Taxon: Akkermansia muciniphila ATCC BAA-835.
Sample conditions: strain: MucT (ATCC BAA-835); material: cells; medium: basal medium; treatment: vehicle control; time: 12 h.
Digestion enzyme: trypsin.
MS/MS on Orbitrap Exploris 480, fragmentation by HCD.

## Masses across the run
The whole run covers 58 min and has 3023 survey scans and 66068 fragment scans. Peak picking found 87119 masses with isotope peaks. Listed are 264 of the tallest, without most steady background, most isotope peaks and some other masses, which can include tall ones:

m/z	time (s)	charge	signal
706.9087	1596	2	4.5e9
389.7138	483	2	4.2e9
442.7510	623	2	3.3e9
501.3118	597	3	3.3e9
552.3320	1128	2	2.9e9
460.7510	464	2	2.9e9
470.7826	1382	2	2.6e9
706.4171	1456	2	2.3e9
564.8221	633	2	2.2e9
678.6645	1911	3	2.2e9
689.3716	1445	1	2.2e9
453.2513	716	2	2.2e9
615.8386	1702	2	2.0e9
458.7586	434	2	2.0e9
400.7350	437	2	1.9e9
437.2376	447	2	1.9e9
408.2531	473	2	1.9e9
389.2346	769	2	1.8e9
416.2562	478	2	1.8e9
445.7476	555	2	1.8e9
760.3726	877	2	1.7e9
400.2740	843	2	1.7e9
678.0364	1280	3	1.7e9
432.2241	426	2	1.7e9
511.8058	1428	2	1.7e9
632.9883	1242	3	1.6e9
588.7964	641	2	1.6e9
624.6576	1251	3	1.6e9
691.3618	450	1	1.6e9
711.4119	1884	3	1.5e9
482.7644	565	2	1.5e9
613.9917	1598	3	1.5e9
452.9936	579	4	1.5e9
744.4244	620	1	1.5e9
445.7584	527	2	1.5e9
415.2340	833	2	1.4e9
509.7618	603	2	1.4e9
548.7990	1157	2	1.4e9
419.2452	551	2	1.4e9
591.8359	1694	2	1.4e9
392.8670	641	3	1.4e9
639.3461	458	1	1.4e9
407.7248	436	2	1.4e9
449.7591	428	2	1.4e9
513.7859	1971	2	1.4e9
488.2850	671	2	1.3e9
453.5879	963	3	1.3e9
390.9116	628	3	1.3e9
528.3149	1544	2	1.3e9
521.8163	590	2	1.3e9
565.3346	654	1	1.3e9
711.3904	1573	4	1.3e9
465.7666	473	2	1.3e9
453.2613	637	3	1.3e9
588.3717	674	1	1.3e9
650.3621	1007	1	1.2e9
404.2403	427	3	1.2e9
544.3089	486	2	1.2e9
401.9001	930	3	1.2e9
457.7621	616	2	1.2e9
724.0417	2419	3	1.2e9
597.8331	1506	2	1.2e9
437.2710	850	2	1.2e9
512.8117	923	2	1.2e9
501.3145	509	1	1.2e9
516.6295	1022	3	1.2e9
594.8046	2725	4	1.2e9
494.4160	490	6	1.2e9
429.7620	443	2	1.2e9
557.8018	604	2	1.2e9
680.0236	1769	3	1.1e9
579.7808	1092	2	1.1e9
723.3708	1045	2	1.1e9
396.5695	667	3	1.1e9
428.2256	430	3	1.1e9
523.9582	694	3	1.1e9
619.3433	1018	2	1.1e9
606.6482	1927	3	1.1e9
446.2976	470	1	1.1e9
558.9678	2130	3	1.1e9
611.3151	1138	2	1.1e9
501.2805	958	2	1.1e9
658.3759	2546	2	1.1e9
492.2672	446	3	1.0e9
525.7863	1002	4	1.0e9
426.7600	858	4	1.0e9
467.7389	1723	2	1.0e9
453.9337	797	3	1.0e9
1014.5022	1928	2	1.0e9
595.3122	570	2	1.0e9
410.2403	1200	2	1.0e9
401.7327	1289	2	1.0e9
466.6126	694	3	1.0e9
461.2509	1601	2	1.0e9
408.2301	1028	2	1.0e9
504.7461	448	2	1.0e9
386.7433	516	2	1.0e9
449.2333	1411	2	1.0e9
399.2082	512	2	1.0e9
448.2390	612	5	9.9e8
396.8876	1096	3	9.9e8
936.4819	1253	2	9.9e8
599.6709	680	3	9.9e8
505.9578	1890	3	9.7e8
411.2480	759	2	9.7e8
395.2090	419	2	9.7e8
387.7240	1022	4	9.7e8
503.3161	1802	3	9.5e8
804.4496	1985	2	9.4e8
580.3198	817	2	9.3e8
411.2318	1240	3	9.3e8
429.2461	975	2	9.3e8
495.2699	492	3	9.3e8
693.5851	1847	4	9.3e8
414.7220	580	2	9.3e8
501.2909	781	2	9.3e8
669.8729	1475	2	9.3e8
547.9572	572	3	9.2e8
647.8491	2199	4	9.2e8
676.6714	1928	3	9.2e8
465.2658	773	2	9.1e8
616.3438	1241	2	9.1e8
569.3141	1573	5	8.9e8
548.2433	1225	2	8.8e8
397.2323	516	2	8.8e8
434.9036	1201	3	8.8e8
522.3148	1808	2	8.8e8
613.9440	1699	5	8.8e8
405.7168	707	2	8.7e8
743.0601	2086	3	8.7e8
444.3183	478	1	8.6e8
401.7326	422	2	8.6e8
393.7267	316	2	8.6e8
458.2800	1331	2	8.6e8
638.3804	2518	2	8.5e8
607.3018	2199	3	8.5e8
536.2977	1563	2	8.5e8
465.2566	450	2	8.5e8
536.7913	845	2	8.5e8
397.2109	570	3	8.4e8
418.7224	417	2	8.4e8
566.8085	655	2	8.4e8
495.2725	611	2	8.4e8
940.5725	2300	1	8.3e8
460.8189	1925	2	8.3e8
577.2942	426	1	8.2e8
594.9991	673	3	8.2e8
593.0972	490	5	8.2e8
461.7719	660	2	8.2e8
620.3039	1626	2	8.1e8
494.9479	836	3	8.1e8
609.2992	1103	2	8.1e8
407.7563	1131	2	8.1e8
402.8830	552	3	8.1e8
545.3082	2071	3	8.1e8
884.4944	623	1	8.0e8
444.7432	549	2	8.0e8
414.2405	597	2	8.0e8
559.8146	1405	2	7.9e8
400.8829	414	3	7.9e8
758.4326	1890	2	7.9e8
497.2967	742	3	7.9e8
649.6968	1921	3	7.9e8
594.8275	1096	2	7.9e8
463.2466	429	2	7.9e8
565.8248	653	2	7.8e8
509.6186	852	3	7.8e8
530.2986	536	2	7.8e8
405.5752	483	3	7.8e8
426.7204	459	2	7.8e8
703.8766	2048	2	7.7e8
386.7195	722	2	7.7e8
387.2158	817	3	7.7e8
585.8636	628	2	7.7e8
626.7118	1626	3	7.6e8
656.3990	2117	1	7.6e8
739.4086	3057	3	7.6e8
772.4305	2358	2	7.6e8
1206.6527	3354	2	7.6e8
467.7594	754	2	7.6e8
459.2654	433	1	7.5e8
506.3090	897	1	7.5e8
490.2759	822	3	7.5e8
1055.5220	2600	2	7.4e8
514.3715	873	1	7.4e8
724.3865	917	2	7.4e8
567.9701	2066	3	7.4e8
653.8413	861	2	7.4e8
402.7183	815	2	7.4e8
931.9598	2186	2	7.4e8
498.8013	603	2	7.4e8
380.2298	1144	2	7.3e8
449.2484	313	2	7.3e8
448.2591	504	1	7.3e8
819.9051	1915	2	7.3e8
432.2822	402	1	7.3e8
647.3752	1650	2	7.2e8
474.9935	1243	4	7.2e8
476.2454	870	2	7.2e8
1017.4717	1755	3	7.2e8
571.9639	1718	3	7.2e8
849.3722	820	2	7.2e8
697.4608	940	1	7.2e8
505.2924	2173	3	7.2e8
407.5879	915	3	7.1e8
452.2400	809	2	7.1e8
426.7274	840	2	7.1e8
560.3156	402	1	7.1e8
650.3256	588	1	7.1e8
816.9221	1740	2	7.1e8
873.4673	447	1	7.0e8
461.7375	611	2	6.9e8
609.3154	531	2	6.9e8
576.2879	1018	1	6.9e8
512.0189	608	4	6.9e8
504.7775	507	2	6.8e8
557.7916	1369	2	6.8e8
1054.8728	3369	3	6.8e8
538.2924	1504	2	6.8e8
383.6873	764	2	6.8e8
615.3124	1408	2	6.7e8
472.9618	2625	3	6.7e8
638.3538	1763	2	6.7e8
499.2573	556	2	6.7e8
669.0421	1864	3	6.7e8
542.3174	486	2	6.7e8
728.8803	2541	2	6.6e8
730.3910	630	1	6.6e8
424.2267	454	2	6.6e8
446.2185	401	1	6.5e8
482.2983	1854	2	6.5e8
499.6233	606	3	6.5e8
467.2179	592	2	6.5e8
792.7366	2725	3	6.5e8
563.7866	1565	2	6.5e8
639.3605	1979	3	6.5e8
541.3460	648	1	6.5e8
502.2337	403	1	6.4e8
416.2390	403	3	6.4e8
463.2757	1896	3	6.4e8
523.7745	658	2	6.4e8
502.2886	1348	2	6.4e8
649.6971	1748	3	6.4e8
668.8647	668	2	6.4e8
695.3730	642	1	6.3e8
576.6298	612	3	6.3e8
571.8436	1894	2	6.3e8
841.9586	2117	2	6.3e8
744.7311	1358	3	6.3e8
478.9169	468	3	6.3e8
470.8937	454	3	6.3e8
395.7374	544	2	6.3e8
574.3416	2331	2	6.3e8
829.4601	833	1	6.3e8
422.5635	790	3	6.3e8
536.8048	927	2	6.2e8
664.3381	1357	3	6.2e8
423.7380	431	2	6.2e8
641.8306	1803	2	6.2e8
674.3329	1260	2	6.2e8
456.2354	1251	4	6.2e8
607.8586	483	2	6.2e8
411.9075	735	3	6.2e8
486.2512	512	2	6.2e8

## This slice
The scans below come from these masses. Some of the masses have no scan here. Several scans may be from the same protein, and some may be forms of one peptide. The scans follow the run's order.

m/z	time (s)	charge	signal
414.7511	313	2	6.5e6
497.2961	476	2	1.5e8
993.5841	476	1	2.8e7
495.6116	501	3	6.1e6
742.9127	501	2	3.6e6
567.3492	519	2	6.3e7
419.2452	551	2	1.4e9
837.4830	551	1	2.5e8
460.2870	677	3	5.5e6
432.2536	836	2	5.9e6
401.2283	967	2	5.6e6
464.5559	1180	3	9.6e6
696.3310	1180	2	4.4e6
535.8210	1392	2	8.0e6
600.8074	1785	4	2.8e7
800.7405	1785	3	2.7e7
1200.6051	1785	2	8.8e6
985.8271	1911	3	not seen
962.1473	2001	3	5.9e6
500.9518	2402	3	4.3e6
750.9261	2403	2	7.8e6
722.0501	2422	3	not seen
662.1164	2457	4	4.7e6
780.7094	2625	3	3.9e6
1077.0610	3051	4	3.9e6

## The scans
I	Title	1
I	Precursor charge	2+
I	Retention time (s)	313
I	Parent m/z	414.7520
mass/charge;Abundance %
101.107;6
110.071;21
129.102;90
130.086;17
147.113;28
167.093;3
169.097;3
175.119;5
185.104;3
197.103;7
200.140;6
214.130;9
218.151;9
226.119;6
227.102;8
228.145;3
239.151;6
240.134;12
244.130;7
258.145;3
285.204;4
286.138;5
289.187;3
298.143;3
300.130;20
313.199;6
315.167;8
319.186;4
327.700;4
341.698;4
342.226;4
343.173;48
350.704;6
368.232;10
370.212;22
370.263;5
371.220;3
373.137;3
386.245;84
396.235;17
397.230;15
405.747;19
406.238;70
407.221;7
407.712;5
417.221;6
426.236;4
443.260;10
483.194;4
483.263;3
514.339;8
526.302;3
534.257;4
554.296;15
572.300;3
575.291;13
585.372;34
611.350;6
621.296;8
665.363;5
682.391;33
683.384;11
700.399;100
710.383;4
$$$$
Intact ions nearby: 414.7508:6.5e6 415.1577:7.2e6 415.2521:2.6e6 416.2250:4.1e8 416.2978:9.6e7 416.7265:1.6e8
What each peak is:
m/z 147.113: y1 +K
m/z 218.151: y2 +A
m/z 289.187: y3 +A
m/z 386.245: y4 +P
m/z 514.339: y5 +K
m/z 585.372: y6 +A
m/z 700.399: y7 +D
m/z 350.704: y7^2
m/z 244.130: b2 +KD
m/z 315.167: b3 +A
m/z 443.260: b4 +K
m/z 611.350: b6 +PA
m/z 682.391: b7 +A
m/z 341.698: b7^2
m/z 129.102: y1-18
m/z 130.086: y1-17
m/z 200.140: y2-18
m/z 368.232: y4-18
m/z 226.119: b2-18
m/z 227.102: b2-17
m/z 298.143: b3-17
m/z 426.236: b4-17
m/z 665.363: b7-17
m/z 101.107: a1
m/z 405.747: precursor-18^2
m/z 406.238: precursor-17^2
m/z 169.097: internal-PA
m/z 240.134: internal-PAA
Best hit: KDAKPAAK (near certain, 99%)
From: Uncharacterized protein (Amuc_0222, B2UMB6)

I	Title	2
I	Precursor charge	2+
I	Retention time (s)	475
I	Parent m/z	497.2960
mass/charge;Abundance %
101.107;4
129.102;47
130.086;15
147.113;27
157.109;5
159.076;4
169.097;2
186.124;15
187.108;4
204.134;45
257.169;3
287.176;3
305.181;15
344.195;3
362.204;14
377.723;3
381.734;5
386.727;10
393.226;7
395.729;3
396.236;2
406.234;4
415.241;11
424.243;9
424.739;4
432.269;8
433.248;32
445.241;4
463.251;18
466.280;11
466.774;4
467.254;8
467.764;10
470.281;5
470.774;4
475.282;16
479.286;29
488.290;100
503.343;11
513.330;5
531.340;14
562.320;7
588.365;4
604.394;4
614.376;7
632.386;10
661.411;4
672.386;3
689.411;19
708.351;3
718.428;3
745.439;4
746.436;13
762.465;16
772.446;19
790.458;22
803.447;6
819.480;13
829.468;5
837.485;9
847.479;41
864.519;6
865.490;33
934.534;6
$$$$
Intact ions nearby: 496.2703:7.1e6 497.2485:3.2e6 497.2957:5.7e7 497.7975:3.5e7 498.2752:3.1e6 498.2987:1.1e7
What each peak is:
m/z 147.113: y1 +K
m/z 204.134: y2 +G
m/z 305.181: y3 +T
m/z 362.204: y4 +G
m/z 463.251: y5 +T
m/z 562.320: y6 +V
m/z 837.485: y8 +FK
m/z 432.269: b3 +RFK
m/z 531.340: b4 +V
m/z 632.386: b5 +T
m/z 689.411: b6 +G
m/z 790.458: b7 +T
m/z 395.729: b7^2
m/z 847.479: b8 +G
m/z 424.243: b8^2
m/z 129.102: y1-18
m/z 130.086: y1-17
m/z 186.124: y2-18
m/z 187.108: y2-17
m/z 344.195: y4-18
m/z 445.241: y5-18
m/z 819.480: y8-18
m/z 415.241: b3-17
m/z 513.330: b4-18
m/z 257.169: b4-18^2
m/z 614.376: b5-18
m/z 672.386: b6-17
m/z 772.446: b7-18
m/z 386.727: b7-18^2
m/z 829.468: b8-18
m/z 503.343: a4
m/z 604.394: a5
m/z 661.411: a6
m/z 762.465: a7
m/z 488.290: precursor-18^2
m/z 159.076: internal-TG
m/z 101.107: imm. K
Best hit: RFKVTGTGK (near certain, 99%)
From: Large ribosomal subunit protein bL35 (rpmI, B2ULJ0)

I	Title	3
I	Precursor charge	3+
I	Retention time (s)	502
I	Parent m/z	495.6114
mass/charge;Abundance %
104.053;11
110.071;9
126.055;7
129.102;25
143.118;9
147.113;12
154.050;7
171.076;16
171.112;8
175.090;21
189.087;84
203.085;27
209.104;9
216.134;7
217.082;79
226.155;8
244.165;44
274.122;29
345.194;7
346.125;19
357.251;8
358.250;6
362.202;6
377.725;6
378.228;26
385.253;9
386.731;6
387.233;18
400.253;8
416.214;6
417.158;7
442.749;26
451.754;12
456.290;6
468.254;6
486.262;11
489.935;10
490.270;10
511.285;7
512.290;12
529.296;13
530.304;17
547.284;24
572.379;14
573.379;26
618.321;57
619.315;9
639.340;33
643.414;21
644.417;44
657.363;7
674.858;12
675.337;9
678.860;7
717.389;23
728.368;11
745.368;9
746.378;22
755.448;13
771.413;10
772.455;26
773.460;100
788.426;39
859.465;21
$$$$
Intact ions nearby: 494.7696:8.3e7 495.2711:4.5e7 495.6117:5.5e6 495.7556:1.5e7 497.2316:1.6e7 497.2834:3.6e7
What each peak is:
m/z 385.253: y3 +PIR
m/z 456.290: y4 +A
m/z 657.363: y6 +SN
m/z 771.413: y7 +N
m/z 442.749: y8^2 +L
m/z 678.860: y12^2
m/z 489.935: precursor-17^3
m/z 490.270: precursor-17^3 iso1
Best hit: KEQSKLNSNAPIR (very likely, 90%)
From: Uncharacterized protein (Amuc_0222, B2UMB6)
Apparently also in the isolation window: SEEASKLPK (2+), giving y1 147.113, b2 217.082, y2 244.165, b3 346.125, b4 417.158, y6 643.414, b7 745.368, y7 772.455

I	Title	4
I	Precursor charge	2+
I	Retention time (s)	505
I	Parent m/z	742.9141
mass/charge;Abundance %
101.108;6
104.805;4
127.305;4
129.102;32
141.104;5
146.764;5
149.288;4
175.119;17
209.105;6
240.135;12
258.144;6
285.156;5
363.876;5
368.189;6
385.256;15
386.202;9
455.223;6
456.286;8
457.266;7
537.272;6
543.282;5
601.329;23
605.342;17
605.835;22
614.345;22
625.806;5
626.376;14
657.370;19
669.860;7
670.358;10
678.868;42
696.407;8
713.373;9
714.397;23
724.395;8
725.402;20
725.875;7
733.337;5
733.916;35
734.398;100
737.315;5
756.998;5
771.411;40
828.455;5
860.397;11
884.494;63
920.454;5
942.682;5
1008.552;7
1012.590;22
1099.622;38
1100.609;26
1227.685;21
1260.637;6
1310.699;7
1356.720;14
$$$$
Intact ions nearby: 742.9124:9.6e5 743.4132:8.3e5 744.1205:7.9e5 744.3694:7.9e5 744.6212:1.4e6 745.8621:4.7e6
The same neutral mass as scan 3, at another charge and at about the same time. The peaks in common include that scan's y3, y4, y6, y7 and y12^2.
What each peak is:
m/z 175.119: y1 +R
m/z 385.256: y3 +PI
m/z 456.286: y4 +A
m/z 657.370: y6 +SN
m/z 771.411: y7 +N
m/z 884.494: y8 +L
m/z 1012.590: y9 +K
m/z 1099.622: y10 +S
m/z 1227.685: y11 +Q
m/z 614.345: y11^2
m/z 1356.720: y12 +E
m/z 678.868: y12^2
m/z 258.144: b2 +KE
m/z 386.202: b3 +Q
m/z 601.329: b5 +SK
m/z 828.455: b7 +LN
m/z 1310.699: b12
m/z 605.342: y11-18^2
m/z 605.835: y11-17^2
m/z 669.860: y12-18^2
m/z 670.358: y12-17^2
m/z 240.135: b2-18
m/z 368.189: b3-18
m/z 455.223: b4-18
m/z 696.407: b6-18
m/z 101.108: a1
m/z 733.916: precursor-18^2
m/z 734.398: precursor-17^2
Best hit: KEQSKLNSNAPIR (near certain, 99%)
From: Uncharacterized protein (Amuc_0222, B2UMB6)

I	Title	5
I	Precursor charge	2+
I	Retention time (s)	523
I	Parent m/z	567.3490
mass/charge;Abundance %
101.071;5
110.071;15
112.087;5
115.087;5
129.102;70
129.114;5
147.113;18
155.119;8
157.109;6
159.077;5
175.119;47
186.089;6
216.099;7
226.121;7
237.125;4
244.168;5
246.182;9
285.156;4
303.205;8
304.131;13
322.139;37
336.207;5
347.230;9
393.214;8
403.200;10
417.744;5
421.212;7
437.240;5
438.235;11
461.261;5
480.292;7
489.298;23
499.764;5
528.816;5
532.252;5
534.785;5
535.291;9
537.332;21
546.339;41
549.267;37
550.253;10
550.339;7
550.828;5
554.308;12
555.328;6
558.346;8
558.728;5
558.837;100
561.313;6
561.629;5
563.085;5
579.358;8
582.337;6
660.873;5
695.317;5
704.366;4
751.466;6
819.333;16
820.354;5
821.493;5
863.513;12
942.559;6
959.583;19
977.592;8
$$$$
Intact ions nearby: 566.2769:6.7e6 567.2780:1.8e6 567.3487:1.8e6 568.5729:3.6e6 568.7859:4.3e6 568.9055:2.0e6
What each peak is:
m/z 175.119: y1 +R
m/z 579.358: y4 +YLK
m/z 821.493: y6 +IE
m/z 977.592: y7 +R
m/z 489.298: y7^2
m/z 555.328: b4
m/z 959.583: b7 +YLK
m/z 480.292: b7^2
m/z 157.109: y1-18
m/z 537.332: b4-18
m/z 942.559: b7-17
m/z 129.114: a1
m/z 558.346: precursor-18^2
m/z 558.837: precursor-17^2
m/z 112.087: imm. R-17
Best hit: RRIEYLKR (long shot, 30%)
From: Uncharacterized protein (Amuc_0222, B2UMB6), if the peptide is right

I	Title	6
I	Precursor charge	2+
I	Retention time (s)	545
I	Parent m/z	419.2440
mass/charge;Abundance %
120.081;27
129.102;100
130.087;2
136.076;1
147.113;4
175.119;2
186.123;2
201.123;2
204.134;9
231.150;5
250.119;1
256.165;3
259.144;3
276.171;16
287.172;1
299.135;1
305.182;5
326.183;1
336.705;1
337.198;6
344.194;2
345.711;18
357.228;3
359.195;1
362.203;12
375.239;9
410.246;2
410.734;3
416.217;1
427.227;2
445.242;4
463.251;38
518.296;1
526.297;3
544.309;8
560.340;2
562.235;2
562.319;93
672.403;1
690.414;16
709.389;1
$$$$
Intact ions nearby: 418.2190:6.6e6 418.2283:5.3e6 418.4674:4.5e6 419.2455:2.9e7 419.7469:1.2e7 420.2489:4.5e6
Relative to scan 2, this peptide measures about 156.10 Da lighter. Shared peaks include that scan's y1, y2, y3, y4, y5 and y6. Shifted by that mass: that scan's b3 to 276.171 (b2 here), b4 to 375.239 (b3 here).
What each peak is:
m/z 147.113: y1 +K
m/z 204.134: y2 +G
m/z 305.182: y3 +T
m/z 362.203: y4 +G
m/z 463.251: y5 +T
m/z 562.319: y6 +V
m/z 690.414: y7 +K
m/z 345.711: y7^2
m/z 276.171: b2 +FK
m/z 375.239: b3 +V
m/z 129.102: y1-18
m/z 130.087: y1-17
m/z 186.123: y2-18
m/z 287.172: y3-18
m/z 344.194: y4-18
m/z 445.242: y5-18
m/z 544.309: y6-18
m/z 672.403: y7-18
m/z 336.705: y7-18^2
m/z 337.198: y7-17^2
m/z 259.144: b2-17
m/z 357.228: b3-18
m/z 410.734: precursor-17^2
m/z 201.123: internal-VT
m/z 359.195: internal-VTGT
m/z 120.081: imm. F
Best hit: FKVTGTGK (near certain, 99%)
From: Large ribosomal subunit protein bL35 (rpmI, B2ULJ0)

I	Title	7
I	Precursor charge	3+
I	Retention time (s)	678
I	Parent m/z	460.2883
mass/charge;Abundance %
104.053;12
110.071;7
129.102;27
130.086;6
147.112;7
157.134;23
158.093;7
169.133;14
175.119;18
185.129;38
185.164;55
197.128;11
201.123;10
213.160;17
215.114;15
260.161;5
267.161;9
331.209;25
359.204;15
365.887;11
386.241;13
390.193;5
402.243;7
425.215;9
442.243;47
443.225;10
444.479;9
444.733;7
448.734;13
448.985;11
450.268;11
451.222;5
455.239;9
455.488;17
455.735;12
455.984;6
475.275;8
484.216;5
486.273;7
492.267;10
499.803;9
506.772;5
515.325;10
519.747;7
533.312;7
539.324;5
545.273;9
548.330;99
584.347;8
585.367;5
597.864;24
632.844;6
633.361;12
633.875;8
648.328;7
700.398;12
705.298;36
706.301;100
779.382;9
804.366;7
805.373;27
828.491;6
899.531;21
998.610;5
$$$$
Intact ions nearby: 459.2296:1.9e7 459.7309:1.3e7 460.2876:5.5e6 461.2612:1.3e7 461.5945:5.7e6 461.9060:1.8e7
Against scan 1, the neutral mass is about 550.35 Da heavier. The peaks in common include that scan's y1, y4, y6 and y7.
What each peak is:
m/z 147.112: y1 +K
m/z 386.241: y4 +PAA
m/z 585.367: y6 +AK
m/z 700.398: y7 +D
m/z 828.491: y8 +K
m/z 899.531: y9 +A
m/z 450.268: y9^2
m/z 998.610: y10 +V
m/z 499.803: y10^2
m/z 548.330: y11^2 +P
m/z 365.887: y11^3
m/z 597.864: y12^2 +V
m/z 185.129: b2 +LA
m/z 129.102: y1-18
m/z 130.086: y1-17
m/z 201.123: y2-17
m/z 539.324: y11-18^2
m/z 157.134: a2
Best hit: LAVPVAKDAKPAAK (near certain, 99%)
From: Uncharacterized protein (Amuc_0222, B2UMB6)

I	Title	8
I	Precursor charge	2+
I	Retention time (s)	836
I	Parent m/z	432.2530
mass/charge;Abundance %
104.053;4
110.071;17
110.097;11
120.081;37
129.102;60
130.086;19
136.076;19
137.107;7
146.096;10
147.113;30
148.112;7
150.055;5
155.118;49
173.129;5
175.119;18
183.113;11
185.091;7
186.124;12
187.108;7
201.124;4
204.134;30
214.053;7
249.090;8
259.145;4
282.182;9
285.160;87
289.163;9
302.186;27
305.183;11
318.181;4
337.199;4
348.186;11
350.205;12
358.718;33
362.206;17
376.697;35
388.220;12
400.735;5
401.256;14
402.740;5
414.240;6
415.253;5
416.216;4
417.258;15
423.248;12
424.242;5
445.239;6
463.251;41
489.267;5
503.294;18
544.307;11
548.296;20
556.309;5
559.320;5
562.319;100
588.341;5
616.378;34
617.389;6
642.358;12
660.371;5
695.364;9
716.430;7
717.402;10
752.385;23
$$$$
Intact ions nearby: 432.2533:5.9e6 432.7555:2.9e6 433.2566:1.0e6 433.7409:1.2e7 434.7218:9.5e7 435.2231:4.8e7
What each peak is: no assignments
Best hit: no peptide assigned

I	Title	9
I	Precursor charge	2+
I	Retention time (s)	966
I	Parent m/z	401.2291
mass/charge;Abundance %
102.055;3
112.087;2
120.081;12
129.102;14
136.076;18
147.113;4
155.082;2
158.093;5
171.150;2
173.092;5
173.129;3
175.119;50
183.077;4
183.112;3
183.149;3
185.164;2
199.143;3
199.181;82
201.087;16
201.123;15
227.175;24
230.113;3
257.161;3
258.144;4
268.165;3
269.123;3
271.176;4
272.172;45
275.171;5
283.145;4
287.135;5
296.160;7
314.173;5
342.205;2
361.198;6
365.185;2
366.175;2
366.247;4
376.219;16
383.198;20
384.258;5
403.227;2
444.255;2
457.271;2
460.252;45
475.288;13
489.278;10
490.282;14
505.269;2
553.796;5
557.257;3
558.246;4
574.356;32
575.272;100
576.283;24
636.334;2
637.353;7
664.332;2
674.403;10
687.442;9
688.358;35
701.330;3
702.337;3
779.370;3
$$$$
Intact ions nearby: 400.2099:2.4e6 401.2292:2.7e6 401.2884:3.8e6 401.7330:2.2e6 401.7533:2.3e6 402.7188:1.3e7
What each peak is:
m/z 175.119: y1 +R
m/z 403.227: y3 +VE
m/z 460.252: y4 +G
m/z 575.272: y5 +D
m/z 688.358: y6 +L
m/z 227.175: b2 +LL
m/z 342.205: b3 +D
m/z 158.093: y1-17
m/z 287.135: y2-17
m/z 557.257: y5-18
m/z 558.246: y5-17
m/z 199.181: a2
m/z 102.055: imm. E
m/z 112.087: imm. R-17
Best hit: LLDGVER (very likely, 85%)
From: Phosphate acyltransferase (plsX, B2UMF9)
Apparently also in the isolation window: LLVVTQK (2+), giving y1 147.113, y2 275.171, y3 376.219, y4 475.288, y5 574.356, y6 687.442

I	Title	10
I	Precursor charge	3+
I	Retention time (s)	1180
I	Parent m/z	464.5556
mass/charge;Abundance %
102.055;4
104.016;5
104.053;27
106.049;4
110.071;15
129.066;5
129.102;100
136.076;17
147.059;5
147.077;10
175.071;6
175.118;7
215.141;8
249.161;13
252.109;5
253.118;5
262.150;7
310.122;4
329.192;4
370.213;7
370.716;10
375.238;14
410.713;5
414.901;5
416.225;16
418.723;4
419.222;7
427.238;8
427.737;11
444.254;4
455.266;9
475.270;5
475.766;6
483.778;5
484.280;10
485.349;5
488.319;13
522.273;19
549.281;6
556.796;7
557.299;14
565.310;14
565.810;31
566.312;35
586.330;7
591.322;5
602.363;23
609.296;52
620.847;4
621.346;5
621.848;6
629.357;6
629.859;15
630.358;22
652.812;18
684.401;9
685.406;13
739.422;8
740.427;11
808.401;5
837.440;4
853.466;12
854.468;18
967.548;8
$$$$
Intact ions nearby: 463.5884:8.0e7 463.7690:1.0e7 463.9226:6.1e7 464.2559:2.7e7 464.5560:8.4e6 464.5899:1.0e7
What each peak is:
m/z 175.118: y1 +R
m/z 329.192: y3 +GP
m/z 416.225: y4 +S
m/z 586.330: y6 +GL
m/z 522.273: y9^2 +DRW
m/z 609.296: y10^2 +C[+71.0371]
m/z 652.812: y11^2 +S
m/z 175.071: b2 +SS
m/z 147.077: a2
Best hit: SSC[+71.0371]DRWGLSGPR (very likely, 90%)
From: Phosphate acyltransferase (plsX, B2UMF9)

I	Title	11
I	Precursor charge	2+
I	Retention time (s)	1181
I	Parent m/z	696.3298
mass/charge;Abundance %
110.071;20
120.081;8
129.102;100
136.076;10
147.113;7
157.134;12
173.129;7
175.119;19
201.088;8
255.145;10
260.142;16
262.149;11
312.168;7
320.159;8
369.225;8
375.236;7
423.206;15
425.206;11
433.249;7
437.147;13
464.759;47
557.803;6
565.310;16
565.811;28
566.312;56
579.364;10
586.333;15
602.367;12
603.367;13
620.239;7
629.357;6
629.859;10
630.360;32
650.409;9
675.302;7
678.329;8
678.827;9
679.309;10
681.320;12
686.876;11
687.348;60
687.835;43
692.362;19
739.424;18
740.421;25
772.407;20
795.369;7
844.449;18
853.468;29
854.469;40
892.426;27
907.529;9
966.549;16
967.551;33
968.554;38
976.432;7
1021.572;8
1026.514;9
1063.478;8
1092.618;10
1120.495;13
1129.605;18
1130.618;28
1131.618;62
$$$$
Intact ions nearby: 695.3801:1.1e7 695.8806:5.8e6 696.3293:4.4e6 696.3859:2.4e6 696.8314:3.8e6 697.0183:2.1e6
What each peak is:
m/z 175.119: y1 +R
m/z 586.333: y6
m/z 772.407: y7 +W
m/z 464.759: y8^2 +R
m/z 620.239: b5
m/z 976.432: b8 +WGL
m/z 1063.478: b9 +S
m/z 1120.495: b10 +G
m/z 255.145: y2-17
m/z 312.168: y3-17
m/z 1026.514: y9-17
Best hit: SSC[+71.0371]DRWGLSGPR (toss-up, 40%)
From: Phosphate acyltransferase (plsX, B2UMF9), if the peptide is right

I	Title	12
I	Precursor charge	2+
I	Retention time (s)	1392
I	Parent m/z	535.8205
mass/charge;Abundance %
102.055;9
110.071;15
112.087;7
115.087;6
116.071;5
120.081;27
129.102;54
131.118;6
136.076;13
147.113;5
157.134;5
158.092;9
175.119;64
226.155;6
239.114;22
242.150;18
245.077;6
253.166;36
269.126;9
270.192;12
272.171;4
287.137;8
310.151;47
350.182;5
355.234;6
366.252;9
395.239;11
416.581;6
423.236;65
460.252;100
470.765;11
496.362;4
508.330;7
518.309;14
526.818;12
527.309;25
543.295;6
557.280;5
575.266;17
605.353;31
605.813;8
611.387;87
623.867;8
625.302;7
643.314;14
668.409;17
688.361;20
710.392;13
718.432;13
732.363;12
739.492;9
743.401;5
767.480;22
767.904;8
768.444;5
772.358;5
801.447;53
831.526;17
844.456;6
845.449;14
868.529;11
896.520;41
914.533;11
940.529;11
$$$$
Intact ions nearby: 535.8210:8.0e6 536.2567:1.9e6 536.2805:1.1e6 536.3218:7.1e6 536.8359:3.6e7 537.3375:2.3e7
Against scan 9, the neutral mass is about 269.18 Da heavier. Recurring here: that scan's y1, y4 and y6. Shifted by that mass: that scan's b2 to 496.362 (b4 here), b3 to 611.387 (b5 here).
What each peak is:
m/z 175.119: y1 +R
m/z 460.252: y4 +GVE
m/z 688.361: y6 +LD
m/z 801.447: y7 +L
m/z 270.192: b2 +LR
m/z 496.362: b4 +LL
m/z 611.387: b5 +D
m/z 668.409: b6 +G
m/z 767.480: b7 +V
m/z 896.520: b8 +E
m/z 158.092: y1-17
m/z 287.137: y2-17
m/z 940.529: y8-17
m/z 470.765: y8-17^2
m/z 253.166: b2-17
m/z 366.252: b3-17
m/z 868.529: a8
m/z 526.818: precursor-18^2
m/z 527.309: precursor-17^2
m/z 102.055: imm. E
m/z 112.087: imm. R-17
Best hit: LRLLDGVER (near certain, 99%)
From: Phosphate acyltransferase (plsX, B2UMF9)

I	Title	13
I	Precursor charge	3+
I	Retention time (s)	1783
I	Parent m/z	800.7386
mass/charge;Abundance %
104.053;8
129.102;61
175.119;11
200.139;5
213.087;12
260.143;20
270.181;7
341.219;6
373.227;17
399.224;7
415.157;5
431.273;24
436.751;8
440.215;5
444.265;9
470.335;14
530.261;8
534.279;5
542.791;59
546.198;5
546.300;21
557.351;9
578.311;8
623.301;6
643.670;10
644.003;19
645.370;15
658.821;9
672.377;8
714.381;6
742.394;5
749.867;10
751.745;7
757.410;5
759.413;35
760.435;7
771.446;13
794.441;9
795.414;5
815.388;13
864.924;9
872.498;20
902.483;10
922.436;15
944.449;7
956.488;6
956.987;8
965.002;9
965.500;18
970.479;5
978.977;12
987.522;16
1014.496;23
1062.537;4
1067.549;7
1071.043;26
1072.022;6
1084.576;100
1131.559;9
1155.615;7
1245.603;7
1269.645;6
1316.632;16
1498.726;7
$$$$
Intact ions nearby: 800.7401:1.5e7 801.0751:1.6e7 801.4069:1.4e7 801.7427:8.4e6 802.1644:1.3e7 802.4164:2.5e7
What each peak is:
m/z 175.119: y1 +R
m/z 431.273: y4 +GAK
m/z 546.300: y5 +D
m/z 645.370: y6 +V
m/z 759.413: y7 +N
m/z 872.498: y8 +I
m/z 436.751: y8^2
m/z 987.522: y9 +D
m/z 1084.576: y10 +P
m/z 542.791: y10^2
m/z 1155.615: y11 +A
m/z 578.311: y11^2
m/z 1269.645: y12 +N
m/z 1498.726: y15 +GGD
m/z 749.867: y15^2
m/z 815.388: y16^2 +M
m/z 864.924: y17^2 +V
m/z 922.436: y18^2 +D
m/z 978.977: y19^2 +L
m/z 1014.496: y20^2 +A
m/z 1071.043: y21^2 +I
m/z 260.143: b2 +MK
m/z 373.227: b3 +I
m/z 444.265: b4 +A
m/z 557.351: b5 +L
m/z 672.377: b6 +D
m/z 771.446: b7 +V
m/z 902.483: b8 +M
m/z 1131.559: b11 +GGD
m/z 1245.603: b12 +N
m/z 623.301: b12^2
m/z 1316.632: b13 +A
m/z 658.821: b13^2
m/z 1067.549: y10-17
m/z 534.279: y10-17^2
m/z 200.139: internal-AK
m/z 213.087: internal-PD
m/z 399.224: internal-ALDV
m/z 440.215: internal-PDIN
m/z 104.053: imm. M
Best hit: MKIALDVMGGDNAPDINVDGAKR (near certain, 99%)
From: Phosphate acyltransferase (plsX, B2UMF9)

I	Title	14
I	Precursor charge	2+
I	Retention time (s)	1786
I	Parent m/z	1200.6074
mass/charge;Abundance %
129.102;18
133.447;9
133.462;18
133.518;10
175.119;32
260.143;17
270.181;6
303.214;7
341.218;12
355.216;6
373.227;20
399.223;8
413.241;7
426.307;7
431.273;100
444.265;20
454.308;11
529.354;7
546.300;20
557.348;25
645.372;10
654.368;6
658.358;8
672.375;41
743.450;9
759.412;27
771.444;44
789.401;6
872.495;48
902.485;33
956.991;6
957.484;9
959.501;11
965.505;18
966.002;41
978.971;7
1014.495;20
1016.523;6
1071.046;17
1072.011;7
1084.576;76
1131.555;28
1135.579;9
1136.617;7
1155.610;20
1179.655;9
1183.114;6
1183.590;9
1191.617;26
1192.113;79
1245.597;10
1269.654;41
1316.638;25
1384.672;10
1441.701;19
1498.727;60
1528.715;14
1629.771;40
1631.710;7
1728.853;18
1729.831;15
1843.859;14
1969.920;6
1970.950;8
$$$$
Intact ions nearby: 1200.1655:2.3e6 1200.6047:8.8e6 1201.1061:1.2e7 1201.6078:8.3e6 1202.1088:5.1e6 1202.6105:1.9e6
The same neutral mass as scan 13, in a different charge state and at about the same time. Recurring here: scan 13's y8, y10, y11, y12, y15, y19^2, y20^2 and y21^2.
What each peak is:
m/z 175.119: y1 +R
m/z 303.214: y2 +K
m/z 431.273: y4 +GA
m/z 546.300: y5 +D
m/z 645.372: y6 +V
m/z 759.412: y7 +N
m/z 872.495: y8 +I
m/z 1084.576: y10 +PD
m/z 1155.610: y11 +A
m/z 1269.654: y12 +N
m/z 1384.672: y13 +D
m/z 1441.701: y14 +G
m/z 1498.727: y15 +G
m/z 1629.771: y16 +M
m/z 1843.859: y18 +DV
m/z 978.971: y19^2 +L
m/z 1014.495: y20^2 +A
m/z 1071.046: y21^2 +I
m/z 260.143: b2 +MK
m/z 373.227: b3 +I
m/z 444.265: b4 +A
m/z 557.348: b5 +L
m/z 672.375: b6 +D
m/z 771.444: b7 +V
m/z 902.485: b8 +M
m/z 959.501: b9 +G
m/z 1016.523: b10 +G
m/z 1131.555: b11 +D
m/z 1245.597: b12 +N
m/z 1316.638: b13 +A
m/z 1528.715: b15 +PD
m/z 1969.920: b19
m/z 355.216: b3-18
m/z 654.368: b6-18
m/z 529.354: a5
m/z 743.450: a7
m/z 399.223: internal-ALDV
m/z 413.241: internal-IALD
m/z 426.307: internal-KIAL
Best hit: MKIALDVMGGDNAPDINVDGAKR (near certain, 99%)
From: Phosphate acyltransferase (plsX, B2UMF9)

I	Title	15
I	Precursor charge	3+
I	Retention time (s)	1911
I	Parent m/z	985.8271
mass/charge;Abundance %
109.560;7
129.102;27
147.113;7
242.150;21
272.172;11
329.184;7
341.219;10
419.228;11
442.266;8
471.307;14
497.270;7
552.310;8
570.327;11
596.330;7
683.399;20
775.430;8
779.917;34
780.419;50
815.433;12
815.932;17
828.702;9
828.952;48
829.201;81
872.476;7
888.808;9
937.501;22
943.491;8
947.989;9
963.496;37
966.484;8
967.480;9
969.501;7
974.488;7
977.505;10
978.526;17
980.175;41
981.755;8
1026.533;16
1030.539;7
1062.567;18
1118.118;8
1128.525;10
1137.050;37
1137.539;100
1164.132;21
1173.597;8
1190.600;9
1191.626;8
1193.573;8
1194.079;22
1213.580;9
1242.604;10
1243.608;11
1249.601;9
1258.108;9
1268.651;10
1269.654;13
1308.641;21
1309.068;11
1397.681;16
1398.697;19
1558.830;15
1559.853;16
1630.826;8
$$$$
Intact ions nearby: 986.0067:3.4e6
What each peak is:
m/z 272.172: y2 +PR
m/z 471.307: y4 +AK
m/z 1026.533: y10
m/z 1242.604: y12 +TD
m/z 1137.050: y21^2
m/z 1193.573: y22^2 +L
m/z 242.150: b3 +AGI
m/z 341.219: b4 +V
m/z 442.266: b5 +T
m/z 570.327: b6 +Q
m/z 683.399: b7 +L
m/z 1128.525: y21-17^2
m/z 552.310: b6-18
m/z 1194.079: y22^2 iso1
m/z 1243.608: y12 iso1
Best hit: AGIVTQLPNEFGVC[+71.0371]NVTDTGANPDAKPR (long shot, 35%)
From: Phosphate acyltransferase (plsX, B2UMF9), if the peptide is right

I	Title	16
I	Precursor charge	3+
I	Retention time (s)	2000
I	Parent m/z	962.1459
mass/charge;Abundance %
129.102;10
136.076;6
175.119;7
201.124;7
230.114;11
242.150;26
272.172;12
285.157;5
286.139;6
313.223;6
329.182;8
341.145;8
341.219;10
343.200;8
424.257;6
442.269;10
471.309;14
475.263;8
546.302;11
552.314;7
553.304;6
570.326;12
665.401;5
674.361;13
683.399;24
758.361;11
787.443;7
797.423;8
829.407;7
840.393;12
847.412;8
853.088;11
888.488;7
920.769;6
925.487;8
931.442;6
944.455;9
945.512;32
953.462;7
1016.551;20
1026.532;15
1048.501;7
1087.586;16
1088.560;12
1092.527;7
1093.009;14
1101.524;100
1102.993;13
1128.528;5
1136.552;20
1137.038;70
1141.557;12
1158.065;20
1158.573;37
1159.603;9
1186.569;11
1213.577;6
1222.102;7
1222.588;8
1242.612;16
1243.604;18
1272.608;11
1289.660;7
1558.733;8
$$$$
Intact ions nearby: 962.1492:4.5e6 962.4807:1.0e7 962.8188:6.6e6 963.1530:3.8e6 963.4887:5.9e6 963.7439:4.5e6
What each peak is:
m/z 175.119: y1 +R
m/z 272.172: y2 +P
m/z 471.309: y4 +AK
m/z 797.423: y7 +NPD
m/z 925.487: y9 +GA
m/z 1026.532: y10 +T
m/z 1141.557: y11 +D
m/z 1242.612: y12 +T
m/z 1558.733: y15 +CNV
m/z 829.407: y16^2 +V
m/z 931.442: y18^2 +FG
m/z 1101.524: y21^2 +PNE
m/z 1158.065: y22^2 +L
m/z 1222.102: y23^2 +Q
m/z 1272.608: y24^2 +T
m/z 242.150: b3 +AGI
m/z 341.219: b4 +V
m/z 442.269: b5 +T
m/z 570.326: b6 +Q
m/z 683.399: b7 +L
m/z 285.157: y5-17^2
m/z 1092.527: y21-18^2
m/z 1093.009: y21-17^2
m/z 1213.577: y23-17^2
m/z 424.257: b5-18
m/z 552.314: b6-18
m/z 553.304: b6-17
m/z 665.401: b7-18
m/z 313.223: a4
m/z 201.124: internal-VT
m/z 230.114: internal-TQ
m/z 329.182: internal-VTQ
m/z 341.145: internal-PNE
m/z 343.200: internal-TQL
m/z 1158.573: y22^2 iso1
Best hit: AGIVTQLPNEFGVCNVTDTGANPDAKPR (near certain, 99%)
From: Phosphate acyltransferase (plsX, B2UMF9)
Apparently also in the isolation window: ALSPDERNRFHSAKAWNDYINAMAAAGTLQAGGVSR (4+), giving y5 475.263, y6 546.302, y7 674.361, y8 787.443, y9 888.488, y10 945.512, y11 1016.551, y12 1087.586, y14 1289.660

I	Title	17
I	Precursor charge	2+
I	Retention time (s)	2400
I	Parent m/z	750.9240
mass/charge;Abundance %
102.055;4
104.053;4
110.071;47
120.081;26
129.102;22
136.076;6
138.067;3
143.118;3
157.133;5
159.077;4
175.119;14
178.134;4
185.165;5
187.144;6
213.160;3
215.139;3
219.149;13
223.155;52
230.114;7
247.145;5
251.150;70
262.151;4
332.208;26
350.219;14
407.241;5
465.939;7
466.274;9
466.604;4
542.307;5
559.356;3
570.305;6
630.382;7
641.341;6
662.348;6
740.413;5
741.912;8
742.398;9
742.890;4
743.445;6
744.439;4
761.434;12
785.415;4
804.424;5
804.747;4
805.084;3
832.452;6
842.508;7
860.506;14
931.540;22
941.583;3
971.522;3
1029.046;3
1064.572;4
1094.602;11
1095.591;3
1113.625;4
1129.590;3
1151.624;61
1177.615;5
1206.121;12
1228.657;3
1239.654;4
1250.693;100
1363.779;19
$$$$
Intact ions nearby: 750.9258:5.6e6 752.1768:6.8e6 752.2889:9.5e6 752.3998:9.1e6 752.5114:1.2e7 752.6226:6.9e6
What each peak is:
m/z 175.119: y1 +R
m/z 559.356: y5
m/z 761.434: y7 +MA
m/z 860.506: y8 +V
m/z 931.540: y9 +A
m/z 466.274: y9^2
m/z 1094.602: y10 +Y
m/z 1151.624: y11 +G
m/z 1250.693: y12 +V
m/z 1363.779: y13 +L
m/z 251.150: b2 +HL
m/z 350.219: b3 +V
m/z 407.241: b4 +G
m/z 570.305: b5 +Y
m/z 641.341: b6 +A
m/z 740.413: b7 +V
m/z 332.208: b3-18
m/z 223.155: a2
m/z 542.307: a5
m/z 741.912: precursor-18^2
m/z 159.077: internal-AS
m/z 185.165: internal-LV-28
m/z 213.160: internal-LV
m/z 104.053: imm. M
m/z 110.071: imm. H
m/z 136.076: imm. Y
Best hit: HLVGYAVMASILAR (near certain, 99%)
From: Phosphate acyltransferase (plsX, B2UMF9)

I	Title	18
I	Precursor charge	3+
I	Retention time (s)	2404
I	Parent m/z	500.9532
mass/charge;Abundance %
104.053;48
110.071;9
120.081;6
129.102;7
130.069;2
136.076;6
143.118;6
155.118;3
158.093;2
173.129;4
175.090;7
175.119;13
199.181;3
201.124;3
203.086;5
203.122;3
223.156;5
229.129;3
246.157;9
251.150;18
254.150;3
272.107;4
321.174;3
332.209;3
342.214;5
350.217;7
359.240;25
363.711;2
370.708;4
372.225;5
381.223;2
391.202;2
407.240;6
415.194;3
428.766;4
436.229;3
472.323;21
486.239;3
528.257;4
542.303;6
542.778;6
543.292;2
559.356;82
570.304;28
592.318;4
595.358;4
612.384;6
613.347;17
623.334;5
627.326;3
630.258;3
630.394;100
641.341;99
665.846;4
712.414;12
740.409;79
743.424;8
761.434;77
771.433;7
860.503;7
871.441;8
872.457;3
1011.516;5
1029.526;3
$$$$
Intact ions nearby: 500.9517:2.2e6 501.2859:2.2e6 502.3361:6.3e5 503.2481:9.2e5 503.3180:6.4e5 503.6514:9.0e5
The same neutral mass as scan 17, in a different charge state and at about the same time. Shared peaks include scan 17's b4, b5, b6, b7, y1, y5, y7 and y8.
What each peak is:
m/z 175.119: y1 +R
m/z 246.157: y2 +A
m/z 359.240: y3 +L
m/z 472.323: y4 +I
m/z 559.356: y5 +S
m/z 630.394: y6 +A
m/z 761.434: y7 +M
m/z 381.223: y7^2
m/z 860.503: y8 +V
m/z 251.150: b2 +HL
m/z 350.217: b3 +V
m/z 407.240: b4 +G
m/z 570.304: b5 +Y
m/z 641.341: b6 +A
m/z 321.174: b6^2
m/z 740.409: b7 +V
m/z 370.708: b7^2
m/z 436.229: b8^2 +M
m/z 1029.526: b10 +AS
m/z 158.093: y1-17
m/z 229.129: y2-17
m/z 342.214: y3-17
m/z 612.384: y6-18
m/z 743.424: y7-18
m/z 332.209: b3-18
m/z 623.334: b6-18
m/z 1011.516: b10-18
m/z 223.156: a2
m/z 613.347: a6
m/z 712.414: a7
m/z 173.129: internal-SI-28
m/z 175.090: internal-MA-28
m/z 201.124: internal-SI
m/z 203.086: internal-MA
m/z 104.053: imm. M
m/z 110.071: imm. H
m/z 136.076: imm. Y
Best hit: HLVGYAVMASILAR (near certain, 99%)
From: Phosphate acyltransferase (plsX, B2UMF9)

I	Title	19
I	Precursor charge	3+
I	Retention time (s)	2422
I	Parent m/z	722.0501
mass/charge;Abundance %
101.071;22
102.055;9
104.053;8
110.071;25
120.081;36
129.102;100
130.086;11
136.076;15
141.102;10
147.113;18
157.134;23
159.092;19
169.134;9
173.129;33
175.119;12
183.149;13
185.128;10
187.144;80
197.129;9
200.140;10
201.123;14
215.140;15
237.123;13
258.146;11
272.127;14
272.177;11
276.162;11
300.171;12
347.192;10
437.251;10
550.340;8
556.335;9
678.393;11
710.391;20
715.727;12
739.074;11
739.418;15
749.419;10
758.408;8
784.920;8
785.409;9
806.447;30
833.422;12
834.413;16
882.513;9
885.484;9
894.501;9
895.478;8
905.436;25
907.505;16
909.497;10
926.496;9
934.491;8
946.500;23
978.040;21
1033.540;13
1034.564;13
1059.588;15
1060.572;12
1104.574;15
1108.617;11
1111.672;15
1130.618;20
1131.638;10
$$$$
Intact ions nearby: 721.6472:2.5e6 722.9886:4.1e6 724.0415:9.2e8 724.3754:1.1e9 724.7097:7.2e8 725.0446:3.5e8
What each peak is: no assignments
Best hit: none found

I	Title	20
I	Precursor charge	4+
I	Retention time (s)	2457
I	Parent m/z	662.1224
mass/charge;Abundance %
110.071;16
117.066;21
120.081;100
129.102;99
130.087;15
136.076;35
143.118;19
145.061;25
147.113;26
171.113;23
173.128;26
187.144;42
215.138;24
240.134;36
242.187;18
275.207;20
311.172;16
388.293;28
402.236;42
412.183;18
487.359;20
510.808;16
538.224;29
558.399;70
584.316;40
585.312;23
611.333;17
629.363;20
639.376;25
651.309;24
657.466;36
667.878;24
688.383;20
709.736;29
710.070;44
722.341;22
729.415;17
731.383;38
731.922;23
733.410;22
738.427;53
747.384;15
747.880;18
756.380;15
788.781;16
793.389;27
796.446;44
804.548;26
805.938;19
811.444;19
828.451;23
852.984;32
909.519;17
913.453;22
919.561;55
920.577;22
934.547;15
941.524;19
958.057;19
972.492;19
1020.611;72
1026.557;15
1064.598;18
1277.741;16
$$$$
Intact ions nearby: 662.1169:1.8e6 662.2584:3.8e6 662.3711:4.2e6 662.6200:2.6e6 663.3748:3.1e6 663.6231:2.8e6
What each peak is:
m/z 611.333: y10^2
m/z 667.878: y11^2 +I
m/z 731.922: y12^2 +K
m/z 796.446: y13^2 +E
m/z 852.984: y14^2 +I
m/z 909.519: y15^2 +L
m/z 958.057: y16^2 +P
m/z 584.316: b5
m/z 731.383: b6 +F
m/z 828.451: b7 +P
m/z 941.524: b8 +L
m/z 120.081: imm. F
m/z 136.076: imm. Y
Best hit: RALQDFPLIEKIYLVGREETVR (very likely, 90%)
From: Phosphate acyltransferase (plsX, B2UMF9)

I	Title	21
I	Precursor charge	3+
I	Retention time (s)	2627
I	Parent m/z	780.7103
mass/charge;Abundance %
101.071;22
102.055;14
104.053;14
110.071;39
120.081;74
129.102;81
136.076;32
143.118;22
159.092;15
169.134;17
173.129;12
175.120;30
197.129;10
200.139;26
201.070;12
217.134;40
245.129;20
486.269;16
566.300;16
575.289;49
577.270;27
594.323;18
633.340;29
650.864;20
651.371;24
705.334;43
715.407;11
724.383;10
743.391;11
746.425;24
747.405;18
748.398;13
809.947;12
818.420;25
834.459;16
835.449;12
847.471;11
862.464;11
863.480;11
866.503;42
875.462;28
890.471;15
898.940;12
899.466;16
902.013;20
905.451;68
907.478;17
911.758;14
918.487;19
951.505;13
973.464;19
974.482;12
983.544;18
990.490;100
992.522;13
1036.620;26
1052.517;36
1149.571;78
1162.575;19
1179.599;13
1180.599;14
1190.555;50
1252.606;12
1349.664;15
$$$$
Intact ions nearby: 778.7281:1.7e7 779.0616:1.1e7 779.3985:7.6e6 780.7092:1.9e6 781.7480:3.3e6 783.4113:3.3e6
What each peak is: no assignments
Best hit: not identified

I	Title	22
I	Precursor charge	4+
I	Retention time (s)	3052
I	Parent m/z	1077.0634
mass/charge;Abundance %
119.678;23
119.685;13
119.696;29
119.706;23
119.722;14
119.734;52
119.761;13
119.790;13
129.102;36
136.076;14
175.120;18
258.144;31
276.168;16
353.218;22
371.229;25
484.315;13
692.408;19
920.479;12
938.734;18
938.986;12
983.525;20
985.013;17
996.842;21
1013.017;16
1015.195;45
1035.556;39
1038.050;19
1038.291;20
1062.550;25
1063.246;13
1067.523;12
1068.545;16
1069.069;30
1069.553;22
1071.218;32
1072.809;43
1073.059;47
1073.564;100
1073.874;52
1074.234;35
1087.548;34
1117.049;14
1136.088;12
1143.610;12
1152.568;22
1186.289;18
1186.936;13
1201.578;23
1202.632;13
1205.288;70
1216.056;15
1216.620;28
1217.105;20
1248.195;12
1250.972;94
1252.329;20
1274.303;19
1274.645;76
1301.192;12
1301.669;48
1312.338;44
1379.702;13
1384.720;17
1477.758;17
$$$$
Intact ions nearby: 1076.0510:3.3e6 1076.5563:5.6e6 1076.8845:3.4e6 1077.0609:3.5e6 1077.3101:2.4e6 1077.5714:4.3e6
What each peak is:
m/z 175.120: y1 +R
m/z 1087.548: y9
m/z 1201.578: y10 +N
m/z 1274.303: y35^3
m/z 1062.550: y39^4
m/z 258.144: b3 +GVT
m/z 371.229: b4 +I
m/z 484.315: b5 +I
m/z 692.408: b7 +AH
m/z 1069.553: y9-18
m/z 353.218: b4-18
m/z 1202.632: b13-18
m/z 129.102: a2
m/z 1274.645: y35^3 iso1
Best hit: GVTIIAHGSSTPVAIRNALRVSMEMVQQGVNPLIEEEMAR isolated at M+1 (long shot, 20%); else GVTIIAHGSSTPVAIRN[+0.9840]ALRVSMEMVQQGVNPLIEEEMAR (long shot, 10%); else GVTIIAHGSSTPVAIRNALRVSMEMVQ[+0.9840]QGVNPLIEEEMAR (long shot, 10%); else GVTIIAHGSSTPVAIRNALRVSMEMVQQ[+0.9840]GVNPLIEEEMAR (long shot, 10%)
From: Phosphate acyltransferase (plsX, B2UMF9), if the peptide is right

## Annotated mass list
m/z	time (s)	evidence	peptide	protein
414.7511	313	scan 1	KDAKPAAK	Uncharacterized protein (B2UMB6)
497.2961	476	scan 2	RFKVTGTGK	rpmI
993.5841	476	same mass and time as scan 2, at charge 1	RFKVTGTGK	rpmI
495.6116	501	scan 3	KEQSKLNSNAPIR	Uncharacterized protein (B2UMB6)
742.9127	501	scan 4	KEQSKLNSNAPIR	Uncharacterized protein (B2UMB6)
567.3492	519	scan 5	RRIEYLKR (only a guess)	Uncharacterized protein (B2UMB6), if the peptide is right
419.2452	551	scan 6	FKVTGTGK	rpmI
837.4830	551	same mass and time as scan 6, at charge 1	FKVTGTGK	rpmI
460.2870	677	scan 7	LAVPVAKDAKPAAK	Uncharacterized protein (B2UMB6)
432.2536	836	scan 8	not assigned	-
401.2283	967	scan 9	LLDGVER	plsX
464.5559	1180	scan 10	SSC[+71.0371]DRWGLSGPR	plsX
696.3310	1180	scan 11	SSC[+71.0371]DRWGLSGPR (only a guess)	plsX, if the peptide is right
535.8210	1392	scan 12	LRLLDGVER	plsX
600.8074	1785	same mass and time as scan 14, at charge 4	MKIALDVMGGDNAPDINVDGAKR	plsX
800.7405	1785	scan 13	MKIALDVMGGDNAPDINVDGAKR	plsX
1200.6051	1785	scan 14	MKIALDVMGGDNAPDINVDGAKR	plsX
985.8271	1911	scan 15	AGIVTQLPNEFGVC[+71.0371]NVTDTGANPDAKPR (only a guess)	plsX, if the peptide is right
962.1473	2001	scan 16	AGIVTQLPNEFGVCNVTDTGANPDAKPR	plsX
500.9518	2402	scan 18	HLVGYAVMASILAR	plsX
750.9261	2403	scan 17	HLVGYAVMASILAR	plsX
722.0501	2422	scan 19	not assigned	-
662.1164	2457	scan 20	RALQDFPLIEKIYLVGREETVR	plsX
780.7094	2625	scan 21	not assigned	-
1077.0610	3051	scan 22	GVTIIAHGSSTPVAIRNALRVSMEMVQQGVNPLIEEEMAR isolated at M+1 (only a guess)	plsX, if the peptide is right

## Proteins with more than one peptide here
- Scans 1, 3, 4 and 7: 3 peptides of Uncharacterized protein (Amuc_0222, B2UMB6). These scans cover residues 22-48 of its 90 residues. Scan 5 may belong here too.
- Scans 2 and 6: 2 peptides of Large ribosomal subunit protein bL35 (rpmI, B2ULJ0). These scans cover residues 17-25 of its 69 residues.
- Scans 9, 10, 12, 13, 14, 16, 17, 18 and 20: 7 peptides of Phosphate acyltransferase (plsX, B2UMF9). These scans cover residues 1-56 and 116-166 of its 349 residues. Scans 11, 15 and 22 may belong here too.